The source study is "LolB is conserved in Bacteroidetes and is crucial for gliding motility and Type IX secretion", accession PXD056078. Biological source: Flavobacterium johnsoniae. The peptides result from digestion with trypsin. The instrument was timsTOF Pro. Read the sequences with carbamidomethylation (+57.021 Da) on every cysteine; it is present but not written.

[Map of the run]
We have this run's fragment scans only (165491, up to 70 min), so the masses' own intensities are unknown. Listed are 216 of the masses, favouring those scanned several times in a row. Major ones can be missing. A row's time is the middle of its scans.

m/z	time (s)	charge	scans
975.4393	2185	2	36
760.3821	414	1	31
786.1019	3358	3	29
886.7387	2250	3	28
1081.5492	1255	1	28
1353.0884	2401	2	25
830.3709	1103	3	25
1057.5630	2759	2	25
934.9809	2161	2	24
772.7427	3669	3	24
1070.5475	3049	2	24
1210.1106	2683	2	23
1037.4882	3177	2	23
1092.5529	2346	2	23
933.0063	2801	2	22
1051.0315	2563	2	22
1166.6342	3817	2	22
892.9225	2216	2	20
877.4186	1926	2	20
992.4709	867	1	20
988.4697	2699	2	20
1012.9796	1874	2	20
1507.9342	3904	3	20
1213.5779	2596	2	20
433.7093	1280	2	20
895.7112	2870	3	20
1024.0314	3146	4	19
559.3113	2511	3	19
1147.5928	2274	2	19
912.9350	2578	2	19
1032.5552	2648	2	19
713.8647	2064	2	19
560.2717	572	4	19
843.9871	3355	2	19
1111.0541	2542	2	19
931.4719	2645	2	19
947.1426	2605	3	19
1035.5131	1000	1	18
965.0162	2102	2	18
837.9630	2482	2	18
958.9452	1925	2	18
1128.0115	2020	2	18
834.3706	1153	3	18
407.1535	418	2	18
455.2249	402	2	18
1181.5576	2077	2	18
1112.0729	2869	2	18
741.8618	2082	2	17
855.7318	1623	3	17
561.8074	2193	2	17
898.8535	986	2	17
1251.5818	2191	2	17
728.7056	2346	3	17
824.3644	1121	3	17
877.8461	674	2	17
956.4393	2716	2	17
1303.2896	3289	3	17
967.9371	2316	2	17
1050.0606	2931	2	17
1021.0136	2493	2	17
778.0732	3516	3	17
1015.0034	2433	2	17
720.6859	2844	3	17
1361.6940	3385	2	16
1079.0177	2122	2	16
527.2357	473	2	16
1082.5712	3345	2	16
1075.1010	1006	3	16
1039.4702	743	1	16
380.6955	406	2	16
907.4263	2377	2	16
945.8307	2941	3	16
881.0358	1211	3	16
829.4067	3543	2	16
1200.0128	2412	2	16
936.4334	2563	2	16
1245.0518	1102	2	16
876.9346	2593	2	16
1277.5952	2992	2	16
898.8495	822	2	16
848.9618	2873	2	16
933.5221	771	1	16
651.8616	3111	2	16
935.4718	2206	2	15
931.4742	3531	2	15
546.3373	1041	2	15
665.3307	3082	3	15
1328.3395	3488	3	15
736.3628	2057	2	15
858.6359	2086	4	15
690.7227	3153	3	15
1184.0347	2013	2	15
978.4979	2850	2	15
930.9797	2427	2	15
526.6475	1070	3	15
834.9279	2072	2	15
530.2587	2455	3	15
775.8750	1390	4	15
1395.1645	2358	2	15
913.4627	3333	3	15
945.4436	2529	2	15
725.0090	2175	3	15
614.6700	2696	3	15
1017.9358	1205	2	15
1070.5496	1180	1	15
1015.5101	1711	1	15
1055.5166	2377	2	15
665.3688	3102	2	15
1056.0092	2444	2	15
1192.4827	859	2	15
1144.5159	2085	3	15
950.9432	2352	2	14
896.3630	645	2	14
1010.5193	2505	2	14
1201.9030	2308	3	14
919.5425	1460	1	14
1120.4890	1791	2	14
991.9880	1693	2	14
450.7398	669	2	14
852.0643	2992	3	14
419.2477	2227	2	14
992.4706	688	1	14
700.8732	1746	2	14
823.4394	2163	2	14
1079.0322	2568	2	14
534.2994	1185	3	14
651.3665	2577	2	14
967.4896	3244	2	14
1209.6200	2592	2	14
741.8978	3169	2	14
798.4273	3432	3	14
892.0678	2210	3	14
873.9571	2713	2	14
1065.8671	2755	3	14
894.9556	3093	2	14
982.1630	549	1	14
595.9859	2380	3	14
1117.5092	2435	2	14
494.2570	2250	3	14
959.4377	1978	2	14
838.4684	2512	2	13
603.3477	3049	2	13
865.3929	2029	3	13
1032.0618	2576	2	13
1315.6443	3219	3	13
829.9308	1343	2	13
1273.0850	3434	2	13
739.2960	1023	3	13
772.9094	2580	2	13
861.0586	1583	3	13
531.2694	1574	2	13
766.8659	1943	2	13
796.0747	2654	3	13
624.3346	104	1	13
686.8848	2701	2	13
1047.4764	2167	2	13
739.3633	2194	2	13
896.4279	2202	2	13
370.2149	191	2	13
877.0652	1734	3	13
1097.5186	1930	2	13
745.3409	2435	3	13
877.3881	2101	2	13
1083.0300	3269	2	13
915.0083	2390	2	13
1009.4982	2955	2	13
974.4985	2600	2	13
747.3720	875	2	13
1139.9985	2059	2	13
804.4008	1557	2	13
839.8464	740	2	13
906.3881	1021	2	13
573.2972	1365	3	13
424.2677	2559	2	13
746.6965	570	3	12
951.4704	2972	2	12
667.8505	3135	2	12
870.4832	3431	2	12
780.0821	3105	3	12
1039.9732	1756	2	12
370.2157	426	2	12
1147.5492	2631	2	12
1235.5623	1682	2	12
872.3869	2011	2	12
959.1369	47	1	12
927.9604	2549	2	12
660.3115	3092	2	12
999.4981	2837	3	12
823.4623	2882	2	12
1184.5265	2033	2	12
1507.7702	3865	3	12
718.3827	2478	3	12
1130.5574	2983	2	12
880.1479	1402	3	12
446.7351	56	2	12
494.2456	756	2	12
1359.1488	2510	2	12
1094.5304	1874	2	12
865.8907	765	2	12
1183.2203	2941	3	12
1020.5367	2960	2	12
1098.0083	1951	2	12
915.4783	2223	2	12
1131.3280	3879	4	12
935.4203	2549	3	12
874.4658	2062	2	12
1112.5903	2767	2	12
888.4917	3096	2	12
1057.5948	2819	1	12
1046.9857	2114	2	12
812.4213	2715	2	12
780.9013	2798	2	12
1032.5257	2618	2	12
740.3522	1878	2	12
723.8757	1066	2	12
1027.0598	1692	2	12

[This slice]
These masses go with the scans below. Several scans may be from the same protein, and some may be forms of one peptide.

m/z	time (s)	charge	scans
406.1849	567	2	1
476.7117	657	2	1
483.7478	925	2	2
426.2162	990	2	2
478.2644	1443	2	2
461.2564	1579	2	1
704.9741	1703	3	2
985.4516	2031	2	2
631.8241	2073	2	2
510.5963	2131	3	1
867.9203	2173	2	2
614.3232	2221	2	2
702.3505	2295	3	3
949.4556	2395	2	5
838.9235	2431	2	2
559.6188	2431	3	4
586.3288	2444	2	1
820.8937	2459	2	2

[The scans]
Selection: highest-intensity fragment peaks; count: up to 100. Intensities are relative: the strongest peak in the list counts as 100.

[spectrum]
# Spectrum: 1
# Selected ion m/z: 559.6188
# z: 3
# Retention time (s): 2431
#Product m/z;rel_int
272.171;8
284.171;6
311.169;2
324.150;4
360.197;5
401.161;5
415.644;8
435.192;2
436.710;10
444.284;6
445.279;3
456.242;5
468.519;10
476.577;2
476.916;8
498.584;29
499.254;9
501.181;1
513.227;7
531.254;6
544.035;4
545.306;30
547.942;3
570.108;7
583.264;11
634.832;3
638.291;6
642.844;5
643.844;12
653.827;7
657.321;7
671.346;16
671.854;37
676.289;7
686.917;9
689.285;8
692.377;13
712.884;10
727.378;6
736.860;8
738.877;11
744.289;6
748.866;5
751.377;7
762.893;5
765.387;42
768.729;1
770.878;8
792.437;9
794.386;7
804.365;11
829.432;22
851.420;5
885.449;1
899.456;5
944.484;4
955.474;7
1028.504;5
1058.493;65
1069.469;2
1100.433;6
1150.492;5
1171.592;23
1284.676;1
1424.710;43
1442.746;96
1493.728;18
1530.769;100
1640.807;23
Peak identities: 545.306 y5, 642.844 y11++, 671.346 y12++, 692.377 y6, 765.387 y14++, 829.432 y7, 1058.493 y9, 1171.592 y10, 1284.676 y11, 1424.710 y13-H2O, 1442.746 y13
Best candidate: FSTGLLNDHFELAGR
P(correct): 0.99

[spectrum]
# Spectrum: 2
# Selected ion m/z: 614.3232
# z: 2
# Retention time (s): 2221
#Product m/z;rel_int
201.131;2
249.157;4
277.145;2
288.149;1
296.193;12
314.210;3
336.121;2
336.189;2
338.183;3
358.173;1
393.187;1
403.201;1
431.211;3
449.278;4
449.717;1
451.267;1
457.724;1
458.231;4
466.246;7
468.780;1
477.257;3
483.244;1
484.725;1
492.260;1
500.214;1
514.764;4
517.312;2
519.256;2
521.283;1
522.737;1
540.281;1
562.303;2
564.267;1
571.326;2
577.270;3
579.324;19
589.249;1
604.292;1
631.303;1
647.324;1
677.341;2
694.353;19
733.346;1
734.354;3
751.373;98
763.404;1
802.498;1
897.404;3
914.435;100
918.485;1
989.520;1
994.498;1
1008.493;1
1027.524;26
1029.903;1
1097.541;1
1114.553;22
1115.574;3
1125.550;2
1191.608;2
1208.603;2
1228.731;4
Peak identities: 296.193 b3-H2O, 314.210 b3, 336.121 internal YGD, 338.183 y2, 457.724 y7++, 466.246 y3, 562.303 y4-NH3, 579.324 y4, 631.303 b6-H2O, 694.353 y5, 734.354 y6-NH3, 751.373 y6, 897.404 y7-NH3, 914.435 y7, 1027.524 y8, 1097.541 y9-NH3, 1114.553 y9
Best candidate: LSLYGDLQYR
P(correct): 0.99

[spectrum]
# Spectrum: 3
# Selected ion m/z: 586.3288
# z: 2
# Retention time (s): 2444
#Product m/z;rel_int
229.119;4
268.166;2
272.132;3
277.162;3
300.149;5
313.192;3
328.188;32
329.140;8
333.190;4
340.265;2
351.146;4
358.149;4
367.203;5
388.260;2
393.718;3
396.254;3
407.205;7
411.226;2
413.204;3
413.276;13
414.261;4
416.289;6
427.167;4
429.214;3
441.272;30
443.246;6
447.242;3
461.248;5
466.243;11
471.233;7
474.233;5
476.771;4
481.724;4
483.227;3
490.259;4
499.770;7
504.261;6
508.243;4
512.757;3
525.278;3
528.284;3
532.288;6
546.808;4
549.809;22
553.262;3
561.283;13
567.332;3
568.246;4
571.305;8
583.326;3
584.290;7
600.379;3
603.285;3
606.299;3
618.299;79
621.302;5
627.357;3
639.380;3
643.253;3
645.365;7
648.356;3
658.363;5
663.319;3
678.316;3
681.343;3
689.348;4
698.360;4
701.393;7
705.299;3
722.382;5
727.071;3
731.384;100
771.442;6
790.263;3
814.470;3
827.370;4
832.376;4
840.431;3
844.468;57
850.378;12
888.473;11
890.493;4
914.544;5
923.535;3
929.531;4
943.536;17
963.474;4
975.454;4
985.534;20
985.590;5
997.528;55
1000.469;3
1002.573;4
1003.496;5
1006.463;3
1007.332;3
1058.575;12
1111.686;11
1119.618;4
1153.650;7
Peak identities: 229.119 b2, 328.188 b3, 358.149 internal GWN, 413.276 a4, 441.272 b4, 447.242 y3, 504.261 y4, 561.283 y5, 618.299 y6, 731.384 y7, 844.468 y8, 943.536 y9, 1058.575 y10
Best candidate: LDVILGGGWNK
P(correct): 0.99

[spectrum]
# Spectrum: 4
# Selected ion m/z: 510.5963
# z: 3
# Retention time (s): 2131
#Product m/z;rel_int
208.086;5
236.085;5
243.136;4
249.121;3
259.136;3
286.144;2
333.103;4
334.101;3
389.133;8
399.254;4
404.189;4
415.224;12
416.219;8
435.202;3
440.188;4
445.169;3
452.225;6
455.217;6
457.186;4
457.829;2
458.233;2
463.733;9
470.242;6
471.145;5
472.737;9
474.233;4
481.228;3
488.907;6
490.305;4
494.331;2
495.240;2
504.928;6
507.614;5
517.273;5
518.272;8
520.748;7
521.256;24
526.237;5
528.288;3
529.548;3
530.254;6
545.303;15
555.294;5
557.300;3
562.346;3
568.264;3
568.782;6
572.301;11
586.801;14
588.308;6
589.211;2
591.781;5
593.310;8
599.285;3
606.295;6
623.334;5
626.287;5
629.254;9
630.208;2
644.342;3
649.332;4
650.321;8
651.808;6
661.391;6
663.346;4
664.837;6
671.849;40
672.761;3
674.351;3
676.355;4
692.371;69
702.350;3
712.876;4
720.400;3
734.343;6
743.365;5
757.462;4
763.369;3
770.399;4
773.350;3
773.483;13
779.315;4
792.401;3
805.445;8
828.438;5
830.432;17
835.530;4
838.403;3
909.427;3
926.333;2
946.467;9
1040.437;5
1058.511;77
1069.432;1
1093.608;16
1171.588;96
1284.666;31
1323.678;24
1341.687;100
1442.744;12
Against scan 1, this peptide measures about 147.07 Da lighter. Recurring here: that scan's y5, y6, y9, y10, y11 and y13.
Peak identities: 243.136 internal EL, 415.224 y7++, 463.733 y8-H2O++, 472.737 y8++, 504.928 parent-NH3+++, 520.748 y9-H2O++, 528.288 y5-NH3, 545.303 y5, 674.351 y6-H2O, 692.371 y6, 712.876 y13-H2O++, 838.403 b8, 1058.511 y9, 1171.588 y10, 1284.666 y11, 1323.678 y12-H2O, 1341.687 y12, 1442.744 y13
Best candidate: STGLLNDHFELAGR
P(correct): 0.99

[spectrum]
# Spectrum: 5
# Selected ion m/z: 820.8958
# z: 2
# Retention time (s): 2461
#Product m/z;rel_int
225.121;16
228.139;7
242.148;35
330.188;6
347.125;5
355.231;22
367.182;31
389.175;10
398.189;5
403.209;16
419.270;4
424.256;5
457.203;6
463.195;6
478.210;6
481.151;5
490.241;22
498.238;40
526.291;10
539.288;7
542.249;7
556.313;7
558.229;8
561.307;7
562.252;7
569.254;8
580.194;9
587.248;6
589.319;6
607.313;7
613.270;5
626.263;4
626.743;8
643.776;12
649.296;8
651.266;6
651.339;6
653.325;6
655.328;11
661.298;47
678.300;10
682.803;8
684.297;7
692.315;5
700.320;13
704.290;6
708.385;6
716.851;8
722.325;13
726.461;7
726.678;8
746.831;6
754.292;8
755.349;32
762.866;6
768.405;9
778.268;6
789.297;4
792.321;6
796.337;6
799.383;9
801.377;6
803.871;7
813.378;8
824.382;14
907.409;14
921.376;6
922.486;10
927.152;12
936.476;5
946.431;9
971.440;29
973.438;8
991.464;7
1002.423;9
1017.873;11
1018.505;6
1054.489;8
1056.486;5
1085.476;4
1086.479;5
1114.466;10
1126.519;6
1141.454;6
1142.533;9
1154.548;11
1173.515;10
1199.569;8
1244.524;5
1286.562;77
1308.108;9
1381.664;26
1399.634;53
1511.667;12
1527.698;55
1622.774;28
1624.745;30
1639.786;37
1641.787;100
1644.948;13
Peak identities: 225.121 b2-NH3, 242.148 b2, 355.231 b3, 463.195 internal NSNF, 498.238 y4, 539.288 b5-NH3, 556.313 b5, 643.776 y10++, 653.325 b6-NH3, 661.298 y5, 700.320 y11++, 755.349 y12-H2O++, 971.440 y7, 1085.476 y8, 1086.479 y8 isotope, 1126.519 b9-NH3, 1286.562 y10, 1399.634 y11, 1527.698 y12
Best candidate: IQLNSNFYYMGYK
P(correct): 0.99

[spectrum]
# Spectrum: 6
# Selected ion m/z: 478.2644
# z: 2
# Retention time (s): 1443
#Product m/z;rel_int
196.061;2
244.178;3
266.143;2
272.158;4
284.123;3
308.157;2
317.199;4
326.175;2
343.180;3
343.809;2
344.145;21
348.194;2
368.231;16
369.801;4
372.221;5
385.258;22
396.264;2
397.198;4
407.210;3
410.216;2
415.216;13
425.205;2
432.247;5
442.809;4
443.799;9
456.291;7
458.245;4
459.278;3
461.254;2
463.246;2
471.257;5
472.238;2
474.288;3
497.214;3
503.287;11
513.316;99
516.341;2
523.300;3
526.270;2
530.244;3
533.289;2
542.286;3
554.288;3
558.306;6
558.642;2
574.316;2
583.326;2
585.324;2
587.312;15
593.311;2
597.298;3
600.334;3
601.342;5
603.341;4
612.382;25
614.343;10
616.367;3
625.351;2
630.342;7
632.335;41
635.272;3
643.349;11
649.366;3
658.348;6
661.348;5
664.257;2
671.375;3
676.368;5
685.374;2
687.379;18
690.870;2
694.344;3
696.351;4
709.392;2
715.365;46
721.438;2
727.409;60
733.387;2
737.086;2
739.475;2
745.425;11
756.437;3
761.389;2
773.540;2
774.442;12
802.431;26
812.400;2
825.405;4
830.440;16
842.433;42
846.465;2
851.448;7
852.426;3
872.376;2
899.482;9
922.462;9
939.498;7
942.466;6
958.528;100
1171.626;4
Peak identities: 344.145 b3, 368.231 y3-NH3, 385.258 y3, 425.205 b4-H2O, 456.291 y4, 513.316 y5, 612.382 y6, 709.392 y7-H2O, 727.409 y7, 825.405 y8-NH3, 842.433 y8
Best candidate: LDDVGAPIR
P(correct): 0.99

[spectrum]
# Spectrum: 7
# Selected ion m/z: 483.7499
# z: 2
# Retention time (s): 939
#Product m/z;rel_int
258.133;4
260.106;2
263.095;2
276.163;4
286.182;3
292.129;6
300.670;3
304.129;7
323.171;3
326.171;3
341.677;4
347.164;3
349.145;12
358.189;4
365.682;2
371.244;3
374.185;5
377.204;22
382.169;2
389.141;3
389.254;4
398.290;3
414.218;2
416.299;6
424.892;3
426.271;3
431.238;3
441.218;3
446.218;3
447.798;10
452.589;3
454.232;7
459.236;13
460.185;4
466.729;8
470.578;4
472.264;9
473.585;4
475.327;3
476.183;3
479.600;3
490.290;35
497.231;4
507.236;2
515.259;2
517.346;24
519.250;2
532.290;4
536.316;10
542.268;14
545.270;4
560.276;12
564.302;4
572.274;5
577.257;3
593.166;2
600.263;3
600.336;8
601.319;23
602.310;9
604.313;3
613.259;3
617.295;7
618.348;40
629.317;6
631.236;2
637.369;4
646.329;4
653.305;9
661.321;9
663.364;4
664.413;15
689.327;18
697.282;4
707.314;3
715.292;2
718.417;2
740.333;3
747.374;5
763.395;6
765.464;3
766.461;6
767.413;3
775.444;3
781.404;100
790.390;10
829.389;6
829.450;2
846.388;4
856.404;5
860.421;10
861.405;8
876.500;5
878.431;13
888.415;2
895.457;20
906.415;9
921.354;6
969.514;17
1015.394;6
Peak identities: 300.670 y5-H2O++, 349.145 b3, 377.204 y3, 460.185 b4-NH3, 490.290 y4, 600.336 y5-H2O, 601.319 y5-NH3, 618.348 y5, 763.395 y6-H2O, 781.404 y6, 878.431 y7-NH3, 895.457 y7
Best candidate: ANYQLTEK
P(correct): 0.99

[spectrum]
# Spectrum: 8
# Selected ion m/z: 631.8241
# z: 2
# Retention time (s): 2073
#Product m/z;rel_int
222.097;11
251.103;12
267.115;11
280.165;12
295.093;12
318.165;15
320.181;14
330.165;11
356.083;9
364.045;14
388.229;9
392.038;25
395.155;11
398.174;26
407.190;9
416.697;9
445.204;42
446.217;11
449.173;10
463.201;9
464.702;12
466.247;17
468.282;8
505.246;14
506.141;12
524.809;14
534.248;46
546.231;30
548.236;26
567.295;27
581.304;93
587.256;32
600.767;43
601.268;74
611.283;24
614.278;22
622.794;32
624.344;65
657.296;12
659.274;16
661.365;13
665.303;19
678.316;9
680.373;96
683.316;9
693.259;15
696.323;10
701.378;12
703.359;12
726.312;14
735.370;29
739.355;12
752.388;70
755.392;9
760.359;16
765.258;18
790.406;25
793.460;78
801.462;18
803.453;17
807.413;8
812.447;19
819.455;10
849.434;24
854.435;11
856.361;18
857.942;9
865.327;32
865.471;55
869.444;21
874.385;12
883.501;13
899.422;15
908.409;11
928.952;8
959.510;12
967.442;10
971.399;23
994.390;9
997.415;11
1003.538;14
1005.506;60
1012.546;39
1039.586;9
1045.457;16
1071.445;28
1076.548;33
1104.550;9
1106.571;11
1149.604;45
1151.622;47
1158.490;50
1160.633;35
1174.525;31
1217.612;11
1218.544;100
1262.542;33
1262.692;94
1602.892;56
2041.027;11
Peak identities: 251.103 b2, 398.174 b3, 624.344 y6, 678.316 b6-H2O, 696.323 b6, 735.370 y7-NH3, 752.388 y7, 865.471 y8, 1012.546 y9
Best candidate: SYFLQGTYVGK
P(correct): 0.90

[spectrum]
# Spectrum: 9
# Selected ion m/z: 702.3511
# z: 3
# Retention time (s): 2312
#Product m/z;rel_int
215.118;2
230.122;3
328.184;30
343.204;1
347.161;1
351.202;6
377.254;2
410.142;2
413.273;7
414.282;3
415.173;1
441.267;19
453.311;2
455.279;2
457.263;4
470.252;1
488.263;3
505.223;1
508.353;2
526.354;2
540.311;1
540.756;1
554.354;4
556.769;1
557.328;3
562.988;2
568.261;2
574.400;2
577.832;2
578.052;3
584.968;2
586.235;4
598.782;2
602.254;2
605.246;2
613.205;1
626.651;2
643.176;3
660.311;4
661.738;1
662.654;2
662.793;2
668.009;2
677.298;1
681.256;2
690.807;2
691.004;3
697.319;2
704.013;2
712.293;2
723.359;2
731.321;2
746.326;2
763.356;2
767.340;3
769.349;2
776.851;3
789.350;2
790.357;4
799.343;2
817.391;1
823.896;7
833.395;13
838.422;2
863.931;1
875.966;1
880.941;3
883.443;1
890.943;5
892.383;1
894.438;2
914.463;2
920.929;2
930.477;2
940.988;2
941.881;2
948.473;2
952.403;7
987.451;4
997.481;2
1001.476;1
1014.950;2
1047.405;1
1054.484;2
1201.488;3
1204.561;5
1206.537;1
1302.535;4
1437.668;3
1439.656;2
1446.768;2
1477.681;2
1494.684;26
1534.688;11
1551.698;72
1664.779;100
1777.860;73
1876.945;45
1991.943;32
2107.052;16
Against scan 3, this peptide measures about 933.39 Da heavier. Recurring here: that scan's b3 and b4. Moved by the same mass: scan 3's y4 to 1437.668 (y12 here), y5 to 1494.684 (y13 here), y6 to 1551.698 (y14 here), y7 to 1664.779 (y15 here), y8 to 1777.860 (y16 here).
Peak identities: 328.184 b3, 351.202 y3, 413.273 a4, 415.173 internal GGWN, 441.267 b4, 470.252 y4-H2O, 488.263 y4, 540.756 y9++, 554.354 b5, 660.311 y6, 690.807 y11++, 767.340 y14-H2O++, 789.350 y7, 823.896 y15-H2O++, 952.403 y8, 1437.668 y12, 1494.684 y13, 1534.688 y14-NH3, 1551.698 y14, 1664.779 y15, 1777.860 y16, 1876.945 y17, 1991.943 y18
Best candidate: LDVILGGGWNKYEGDHFGK
P(correct): 0.99

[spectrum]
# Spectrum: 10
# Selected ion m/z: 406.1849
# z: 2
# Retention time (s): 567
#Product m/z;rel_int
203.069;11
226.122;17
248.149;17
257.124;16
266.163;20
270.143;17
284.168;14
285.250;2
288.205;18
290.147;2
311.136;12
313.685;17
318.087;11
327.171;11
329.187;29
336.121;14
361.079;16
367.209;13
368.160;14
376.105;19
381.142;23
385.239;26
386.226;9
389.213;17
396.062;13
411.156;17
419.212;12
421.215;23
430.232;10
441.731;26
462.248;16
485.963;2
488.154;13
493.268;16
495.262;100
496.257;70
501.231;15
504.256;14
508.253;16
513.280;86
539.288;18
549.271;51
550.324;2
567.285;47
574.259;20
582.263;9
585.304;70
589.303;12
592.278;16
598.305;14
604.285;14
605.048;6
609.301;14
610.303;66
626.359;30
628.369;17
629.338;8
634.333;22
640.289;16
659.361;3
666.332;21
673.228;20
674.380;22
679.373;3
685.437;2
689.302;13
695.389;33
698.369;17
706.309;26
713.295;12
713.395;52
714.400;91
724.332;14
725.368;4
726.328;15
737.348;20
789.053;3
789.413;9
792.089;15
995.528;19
Peak identities: 203.069 b2, 290.147 y2, 389.213 y3, 592.278 y5-NH3, 609.301 y5, 706.309 y6-H2O, 724.332 y6
Best candidate: SDGYVDR
P(correct): 0.90

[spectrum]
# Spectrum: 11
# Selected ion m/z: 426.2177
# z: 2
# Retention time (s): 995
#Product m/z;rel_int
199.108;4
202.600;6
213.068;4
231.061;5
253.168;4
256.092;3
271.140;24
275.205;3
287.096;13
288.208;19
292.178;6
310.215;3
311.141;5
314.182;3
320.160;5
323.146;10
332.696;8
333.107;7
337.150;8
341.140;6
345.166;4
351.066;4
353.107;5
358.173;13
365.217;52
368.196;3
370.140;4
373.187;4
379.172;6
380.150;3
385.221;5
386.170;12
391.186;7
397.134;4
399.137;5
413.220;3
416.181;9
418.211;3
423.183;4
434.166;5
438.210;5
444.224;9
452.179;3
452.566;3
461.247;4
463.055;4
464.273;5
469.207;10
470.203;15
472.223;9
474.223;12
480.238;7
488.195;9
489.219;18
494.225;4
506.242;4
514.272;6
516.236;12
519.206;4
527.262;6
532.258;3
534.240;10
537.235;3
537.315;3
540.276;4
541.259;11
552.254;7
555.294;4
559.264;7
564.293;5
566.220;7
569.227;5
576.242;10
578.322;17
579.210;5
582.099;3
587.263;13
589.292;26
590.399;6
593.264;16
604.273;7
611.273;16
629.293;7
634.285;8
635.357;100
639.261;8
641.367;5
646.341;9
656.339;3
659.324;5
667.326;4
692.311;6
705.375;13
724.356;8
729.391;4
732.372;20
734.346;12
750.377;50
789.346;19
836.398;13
Peak identities: 256.092 b3-H2O, 271.140 internal GNV, 287.096 internal DGN, 365.217 y3, 370.140 b4-H2O, 418.211 internal GNVF, 469.207 b5-H2O, 578.322 y5, 634.285 b6, 635.357 y6, 732.372 y7-H2O, 750.377 y7
Best candidate: TDGNVFAK
P(correct): 0.95

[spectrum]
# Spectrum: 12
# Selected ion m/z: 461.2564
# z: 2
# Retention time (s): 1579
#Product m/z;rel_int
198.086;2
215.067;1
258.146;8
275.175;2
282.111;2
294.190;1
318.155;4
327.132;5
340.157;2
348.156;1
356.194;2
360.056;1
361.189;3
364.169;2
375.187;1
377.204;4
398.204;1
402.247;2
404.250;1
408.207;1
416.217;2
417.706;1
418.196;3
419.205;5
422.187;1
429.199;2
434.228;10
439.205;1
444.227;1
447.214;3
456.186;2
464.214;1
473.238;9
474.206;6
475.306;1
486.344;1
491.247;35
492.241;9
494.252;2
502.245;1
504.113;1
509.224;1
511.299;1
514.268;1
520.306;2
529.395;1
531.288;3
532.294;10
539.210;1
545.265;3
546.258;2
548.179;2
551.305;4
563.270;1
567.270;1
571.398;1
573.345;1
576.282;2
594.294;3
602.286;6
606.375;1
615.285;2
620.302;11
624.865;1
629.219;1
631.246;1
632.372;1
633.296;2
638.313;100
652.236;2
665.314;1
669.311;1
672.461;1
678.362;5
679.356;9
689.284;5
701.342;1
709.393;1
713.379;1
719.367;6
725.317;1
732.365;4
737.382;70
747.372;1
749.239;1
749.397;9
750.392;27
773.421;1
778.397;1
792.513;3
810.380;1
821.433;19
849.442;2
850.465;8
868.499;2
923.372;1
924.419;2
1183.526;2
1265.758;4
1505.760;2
Peak identities: 258.146 y2-H2O, 361.189 internal VFGG, 377.204 y3, 416.217 y4-H2O, 434.228 y4, 473.238 y5-H2O, 491.247 y5, 620.302 y6-H2O, 638.313 y6, 719.367 y7-H2O, 737.382 y7, 850.465 y8
Best candidate: ALVFGGTEK
P(correct): 0.99

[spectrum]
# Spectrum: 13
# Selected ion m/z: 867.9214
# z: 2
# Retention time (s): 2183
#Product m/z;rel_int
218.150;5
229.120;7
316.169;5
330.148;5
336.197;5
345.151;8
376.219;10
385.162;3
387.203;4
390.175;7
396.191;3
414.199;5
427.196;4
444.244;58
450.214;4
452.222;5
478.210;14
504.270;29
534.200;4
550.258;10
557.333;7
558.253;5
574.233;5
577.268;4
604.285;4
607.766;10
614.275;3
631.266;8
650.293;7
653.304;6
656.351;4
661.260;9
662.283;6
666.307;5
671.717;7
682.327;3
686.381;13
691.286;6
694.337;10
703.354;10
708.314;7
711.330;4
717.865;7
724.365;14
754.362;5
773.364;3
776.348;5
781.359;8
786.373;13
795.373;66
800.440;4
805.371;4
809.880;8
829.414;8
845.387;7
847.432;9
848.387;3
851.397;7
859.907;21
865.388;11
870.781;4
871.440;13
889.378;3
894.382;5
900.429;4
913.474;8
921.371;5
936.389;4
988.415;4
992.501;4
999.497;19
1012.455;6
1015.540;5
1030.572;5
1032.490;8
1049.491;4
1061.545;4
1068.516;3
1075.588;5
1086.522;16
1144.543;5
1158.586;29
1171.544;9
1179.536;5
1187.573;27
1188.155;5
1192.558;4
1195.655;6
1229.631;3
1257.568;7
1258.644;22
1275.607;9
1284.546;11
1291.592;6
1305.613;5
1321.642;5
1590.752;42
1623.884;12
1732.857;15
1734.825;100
Peak identities: 218.150 y2, 396.191 b4-H2O, 414.199 b4, 444.244 y4, 557.333 y5, 577.268 b5, 686.381 y6, 691.286 b6-NH3, 708.314 b6, 781.359 y13-NH3++, 809.880 y14-NH3++, 936.389 b8, 1049.491 b9, 1158.586 y10, 1291.592 b11, 1321.642 y11
Best candidate: VGEQYMNNIELPEAK
P(correct): 0.99

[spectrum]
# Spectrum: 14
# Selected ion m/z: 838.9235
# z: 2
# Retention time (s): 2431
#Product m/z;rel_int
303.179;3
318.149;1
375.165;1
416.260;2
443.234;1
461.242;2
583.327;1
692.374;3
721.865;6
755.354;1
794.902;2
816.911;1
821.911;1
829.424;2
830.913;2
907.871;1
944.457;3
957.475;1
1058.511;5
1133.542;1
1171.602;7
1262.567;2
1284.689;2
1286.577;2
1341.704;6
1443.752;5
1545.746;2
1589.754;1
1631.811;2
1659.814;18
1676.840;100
The same neutral mass as scan 1, at another charge and at about the same time. Recurring here: scan 1's y6, y7, y9, y10 and y11.
Peak identities: 303.179 y3, 318.149 b3-H2O, 375.165 b4-H2O, 416.260 y4, 461.242 internal FELA, 692.374 y6, 721.865 y13++, 829.424 y7, 944.457 y8, 1058.511 y9, 1171.602 y10, 1284.689 y11, 1341.704 y12, 1676.840 parent
Best candidate: FSTGLLNDHFELAGR
P(correct): 0.99

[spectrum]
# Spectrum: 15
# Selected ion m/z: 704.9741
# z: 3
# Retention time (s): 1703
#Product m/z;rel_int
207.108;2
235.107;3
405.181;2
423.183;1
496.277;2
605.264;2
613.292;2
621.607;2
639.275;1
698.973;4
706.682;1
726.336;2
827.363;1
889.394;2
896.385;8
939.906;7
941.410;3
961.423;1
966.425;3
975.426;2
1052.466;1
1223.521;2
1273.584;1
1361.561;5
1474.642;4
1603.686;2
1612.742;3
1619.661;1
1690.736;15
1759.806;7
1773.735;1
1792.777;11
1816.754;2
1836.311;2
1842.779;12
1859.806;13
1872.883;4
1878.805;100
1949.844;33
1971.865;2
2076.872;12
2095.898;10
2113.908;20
Peak identities: 235.107 b2, 405.181 b4-H2O, 423.183 b4, 496.277 y4, 698.973 parent-H2O+++, 726.336 y6, 889.394 y7, 896.385 y15++, 939.906 y16++, 966.425 y17-H2O++, 975.426 y17++, 1052.466 y8, 1361.561 y11, 1474.642 y12, 1603.686 y13, 1690.736 y14, 1773.735 y15-H2O, 1878.805 y16, 1949.844 y17
Best candidate: YASTSELGDHYYDDYSVK
P(correct): 0.99

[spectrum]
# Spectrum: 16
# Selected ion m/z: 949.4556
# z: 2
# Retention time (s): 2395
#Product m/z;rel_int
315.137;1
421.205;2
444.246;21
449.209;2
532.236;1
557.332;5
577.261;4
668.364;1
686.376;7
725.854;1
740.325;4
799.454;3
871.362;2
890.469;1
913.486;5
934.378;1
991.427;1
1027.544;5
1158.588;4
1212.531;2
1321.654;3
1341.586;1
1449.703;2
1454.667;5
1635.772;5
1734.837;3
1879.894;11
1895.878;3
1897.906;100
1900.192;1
Against scan 13, the neutral mass is about 163.07 Da heavier. Recurring here: scan 13's y4, y5, y6, y10 and y11. Shifted by that mass: scan 13's b4 to 577.261 (b5 here), b5 to 740.325 (b6 here), b6 to 871.362 (b7 here), b11 to 1454.667 (b12 here).
Peak identities: 444.246 y4, 449.209 b4, 557.332 y5, 577.261 b5, 668.364 y6-H2O, 686.376 y6, 740.325 b6, 799.454 y7, 871.362 b7, 913.486 y8, 1027.544 y9, 1158.588 y10, 1212.531 b10, 1321.654 y11, 1341.586 b11, 1449.703 y12, 1454.667 b12, 1635.772 y14, 1734.837 y15, 1897.906 parent
Best candidate: YVGEQYMNNIELPEAK
P(correct): 0.99

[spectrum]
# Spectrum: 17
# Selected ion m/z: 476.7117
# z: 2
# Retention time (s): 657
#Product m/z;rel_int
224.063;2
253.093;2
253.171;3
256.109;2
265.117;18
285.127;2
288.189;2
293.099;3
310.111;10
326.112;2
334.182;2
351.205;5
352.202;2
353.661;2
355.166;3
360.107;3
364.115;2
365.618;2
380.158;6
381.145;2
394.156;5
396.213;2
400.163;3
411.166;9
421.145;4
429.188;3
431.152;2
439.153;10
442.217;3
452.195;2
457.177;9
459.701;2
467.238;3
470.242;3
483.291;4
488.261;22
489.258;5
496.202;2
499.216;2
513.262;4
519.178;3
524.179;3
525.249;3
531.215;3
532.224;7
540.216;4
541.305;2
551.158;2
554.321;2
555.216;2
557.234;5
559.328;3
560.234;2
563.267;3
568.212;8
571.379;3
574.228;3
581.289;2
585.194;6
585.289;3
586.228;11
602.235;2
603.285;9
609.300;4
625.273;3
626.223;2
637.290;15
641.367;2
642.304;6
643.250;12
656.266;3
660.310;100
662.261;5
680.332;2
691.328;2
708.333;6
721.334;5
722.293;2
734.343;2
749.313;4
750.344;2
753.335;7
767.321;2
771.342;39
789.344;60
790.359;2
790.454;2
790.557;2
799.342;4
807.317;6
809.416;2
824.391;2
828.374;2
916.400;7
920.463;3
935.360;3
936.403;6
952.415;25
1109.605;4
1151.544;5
Against scan 9, this peptide measures about 1152.62 Da lighter. Recurring here: that scan's y3, y4, y6 and y7.
Peak identities: 253.093 internal DH, 265.117 a2, 334.182 y3-NH3, 351.205 y3, 400.163 internal DHF, 439.153 internal EGDH, 488.261 y4, 585.289 y5-H2O, 603.285 y5, 642.304 y6-H2O, 660.310 y6, 771.342 y7-H2O, 789.344 y7, 952.415 parent
Best candidate: YEGDHFGK
P(correct): 0.99

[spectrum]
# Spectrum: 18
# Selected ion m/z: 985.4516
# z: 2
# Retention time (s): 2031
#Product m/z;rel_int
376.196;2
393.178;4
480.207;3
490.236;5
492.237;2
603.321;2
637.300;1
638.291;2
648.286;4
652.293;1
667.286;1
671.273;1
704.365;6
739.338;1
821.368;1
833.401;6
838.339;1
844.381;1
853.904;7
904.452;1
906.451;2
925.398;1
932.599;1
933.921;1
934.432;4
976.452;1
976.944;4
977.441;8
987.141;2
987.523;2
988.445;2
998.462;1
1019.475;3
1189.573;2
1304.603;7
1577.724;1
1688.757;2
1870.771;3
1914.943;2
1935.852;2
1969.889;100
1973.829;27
Peak identities: 376.196 y3, 393.178 b3, 480.207 b4, 490.236 y4, 603.321 y5, 648.286 b5-H2O, 704.365 y6, 833.401 y7, 838.339 b7, 844.381 y15-H2O++, 904.452 y8, 976.452 parent-H2O++, 976.944 parent-NH3++, 1019.475 y9, 1189.573 y11, 1304.603 y12, 1577.724 y14, 1688.757 y15-NH3, 1969.889 parent
Best candidate: TYQSWN(+0.98)GIDAETLNSNR
P(correct): 0.99

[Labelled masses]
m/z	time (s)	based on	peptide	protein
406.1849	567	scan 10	SDGYVDR	TonB-dependent receptor (A5FJJ6)
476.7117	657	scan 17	YEGDHFGK	TonB-dependent receptor (A5FJJ6)
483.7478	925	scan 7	ANYQLTEK	TonB-dependent receptor (A5FJJ6)
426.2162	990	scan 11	TDGNVFAK	TonB-dependent receptor (A5FJJ6)
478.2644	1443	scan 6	LDDVGAPIR	TonB-dependent receptor (A5FJJ6)
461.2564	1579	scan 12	ALVFGGTEK	TonB-dependent receptor (A5FJJ6)
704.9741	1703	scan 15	YASTSELGDHYYDDYSVK	TonB-dependent receptor (A5FJJ6)
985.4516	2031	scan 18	TYQSWN(+0.98)GIDAETLNSNR	TonB-dependent receptor (A5FJJ6)
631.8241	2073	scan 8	SYFLQGTYVGK	TonB-dependent receptor (A5FJJ6)
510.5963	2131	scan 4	STGLLNDHFELAGR	TonB-dependent receptor (A5FJJ6)
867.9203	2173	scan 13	VGEQYMNNIELPEAK	TonB-dependent receptor (A5FJJ6)
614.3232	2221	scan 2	LSLYGDLQYR	TonB-dependent receptor (A5FJJ6)
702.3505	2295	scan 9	LDVILGGGWNKYEGDHFGK	TonB-dependent receptor (A5FJJ6)
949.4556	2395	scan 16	YVGEQYMNNIELPEAK	TonB-dependent receptor (A5FJJ6)
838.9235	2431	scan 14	FSTGLLNDHFELAGR	TonB-dependent receptor (A5FJJ6)
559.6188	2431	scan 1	FSTGLLNDHFELAGR	TonB-dependent receptor (A5FJJ6)
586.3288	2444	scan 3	LDVILGGGWNK	TonB-dependent receptor (A5FJJ6)
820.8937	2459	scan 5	IQLNSNFYYMGYK	TonB-dependent receptor (A5FJJ6)

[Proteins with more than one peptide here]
- Scans 1, 2, 3, 4, 5, 6, 7, 8, 9, 10, 11, 12, 13, 14, 15, 16, 17 and 18: 17 peptides of TonB-dependent receptor (Fjoh_1588, A5FJJ6). These scans cover residues 202-216, 222-228, 235-245, 251-276, 382-400, 406-449, 526-538, 547-555 and 634-649 of its 716 residues.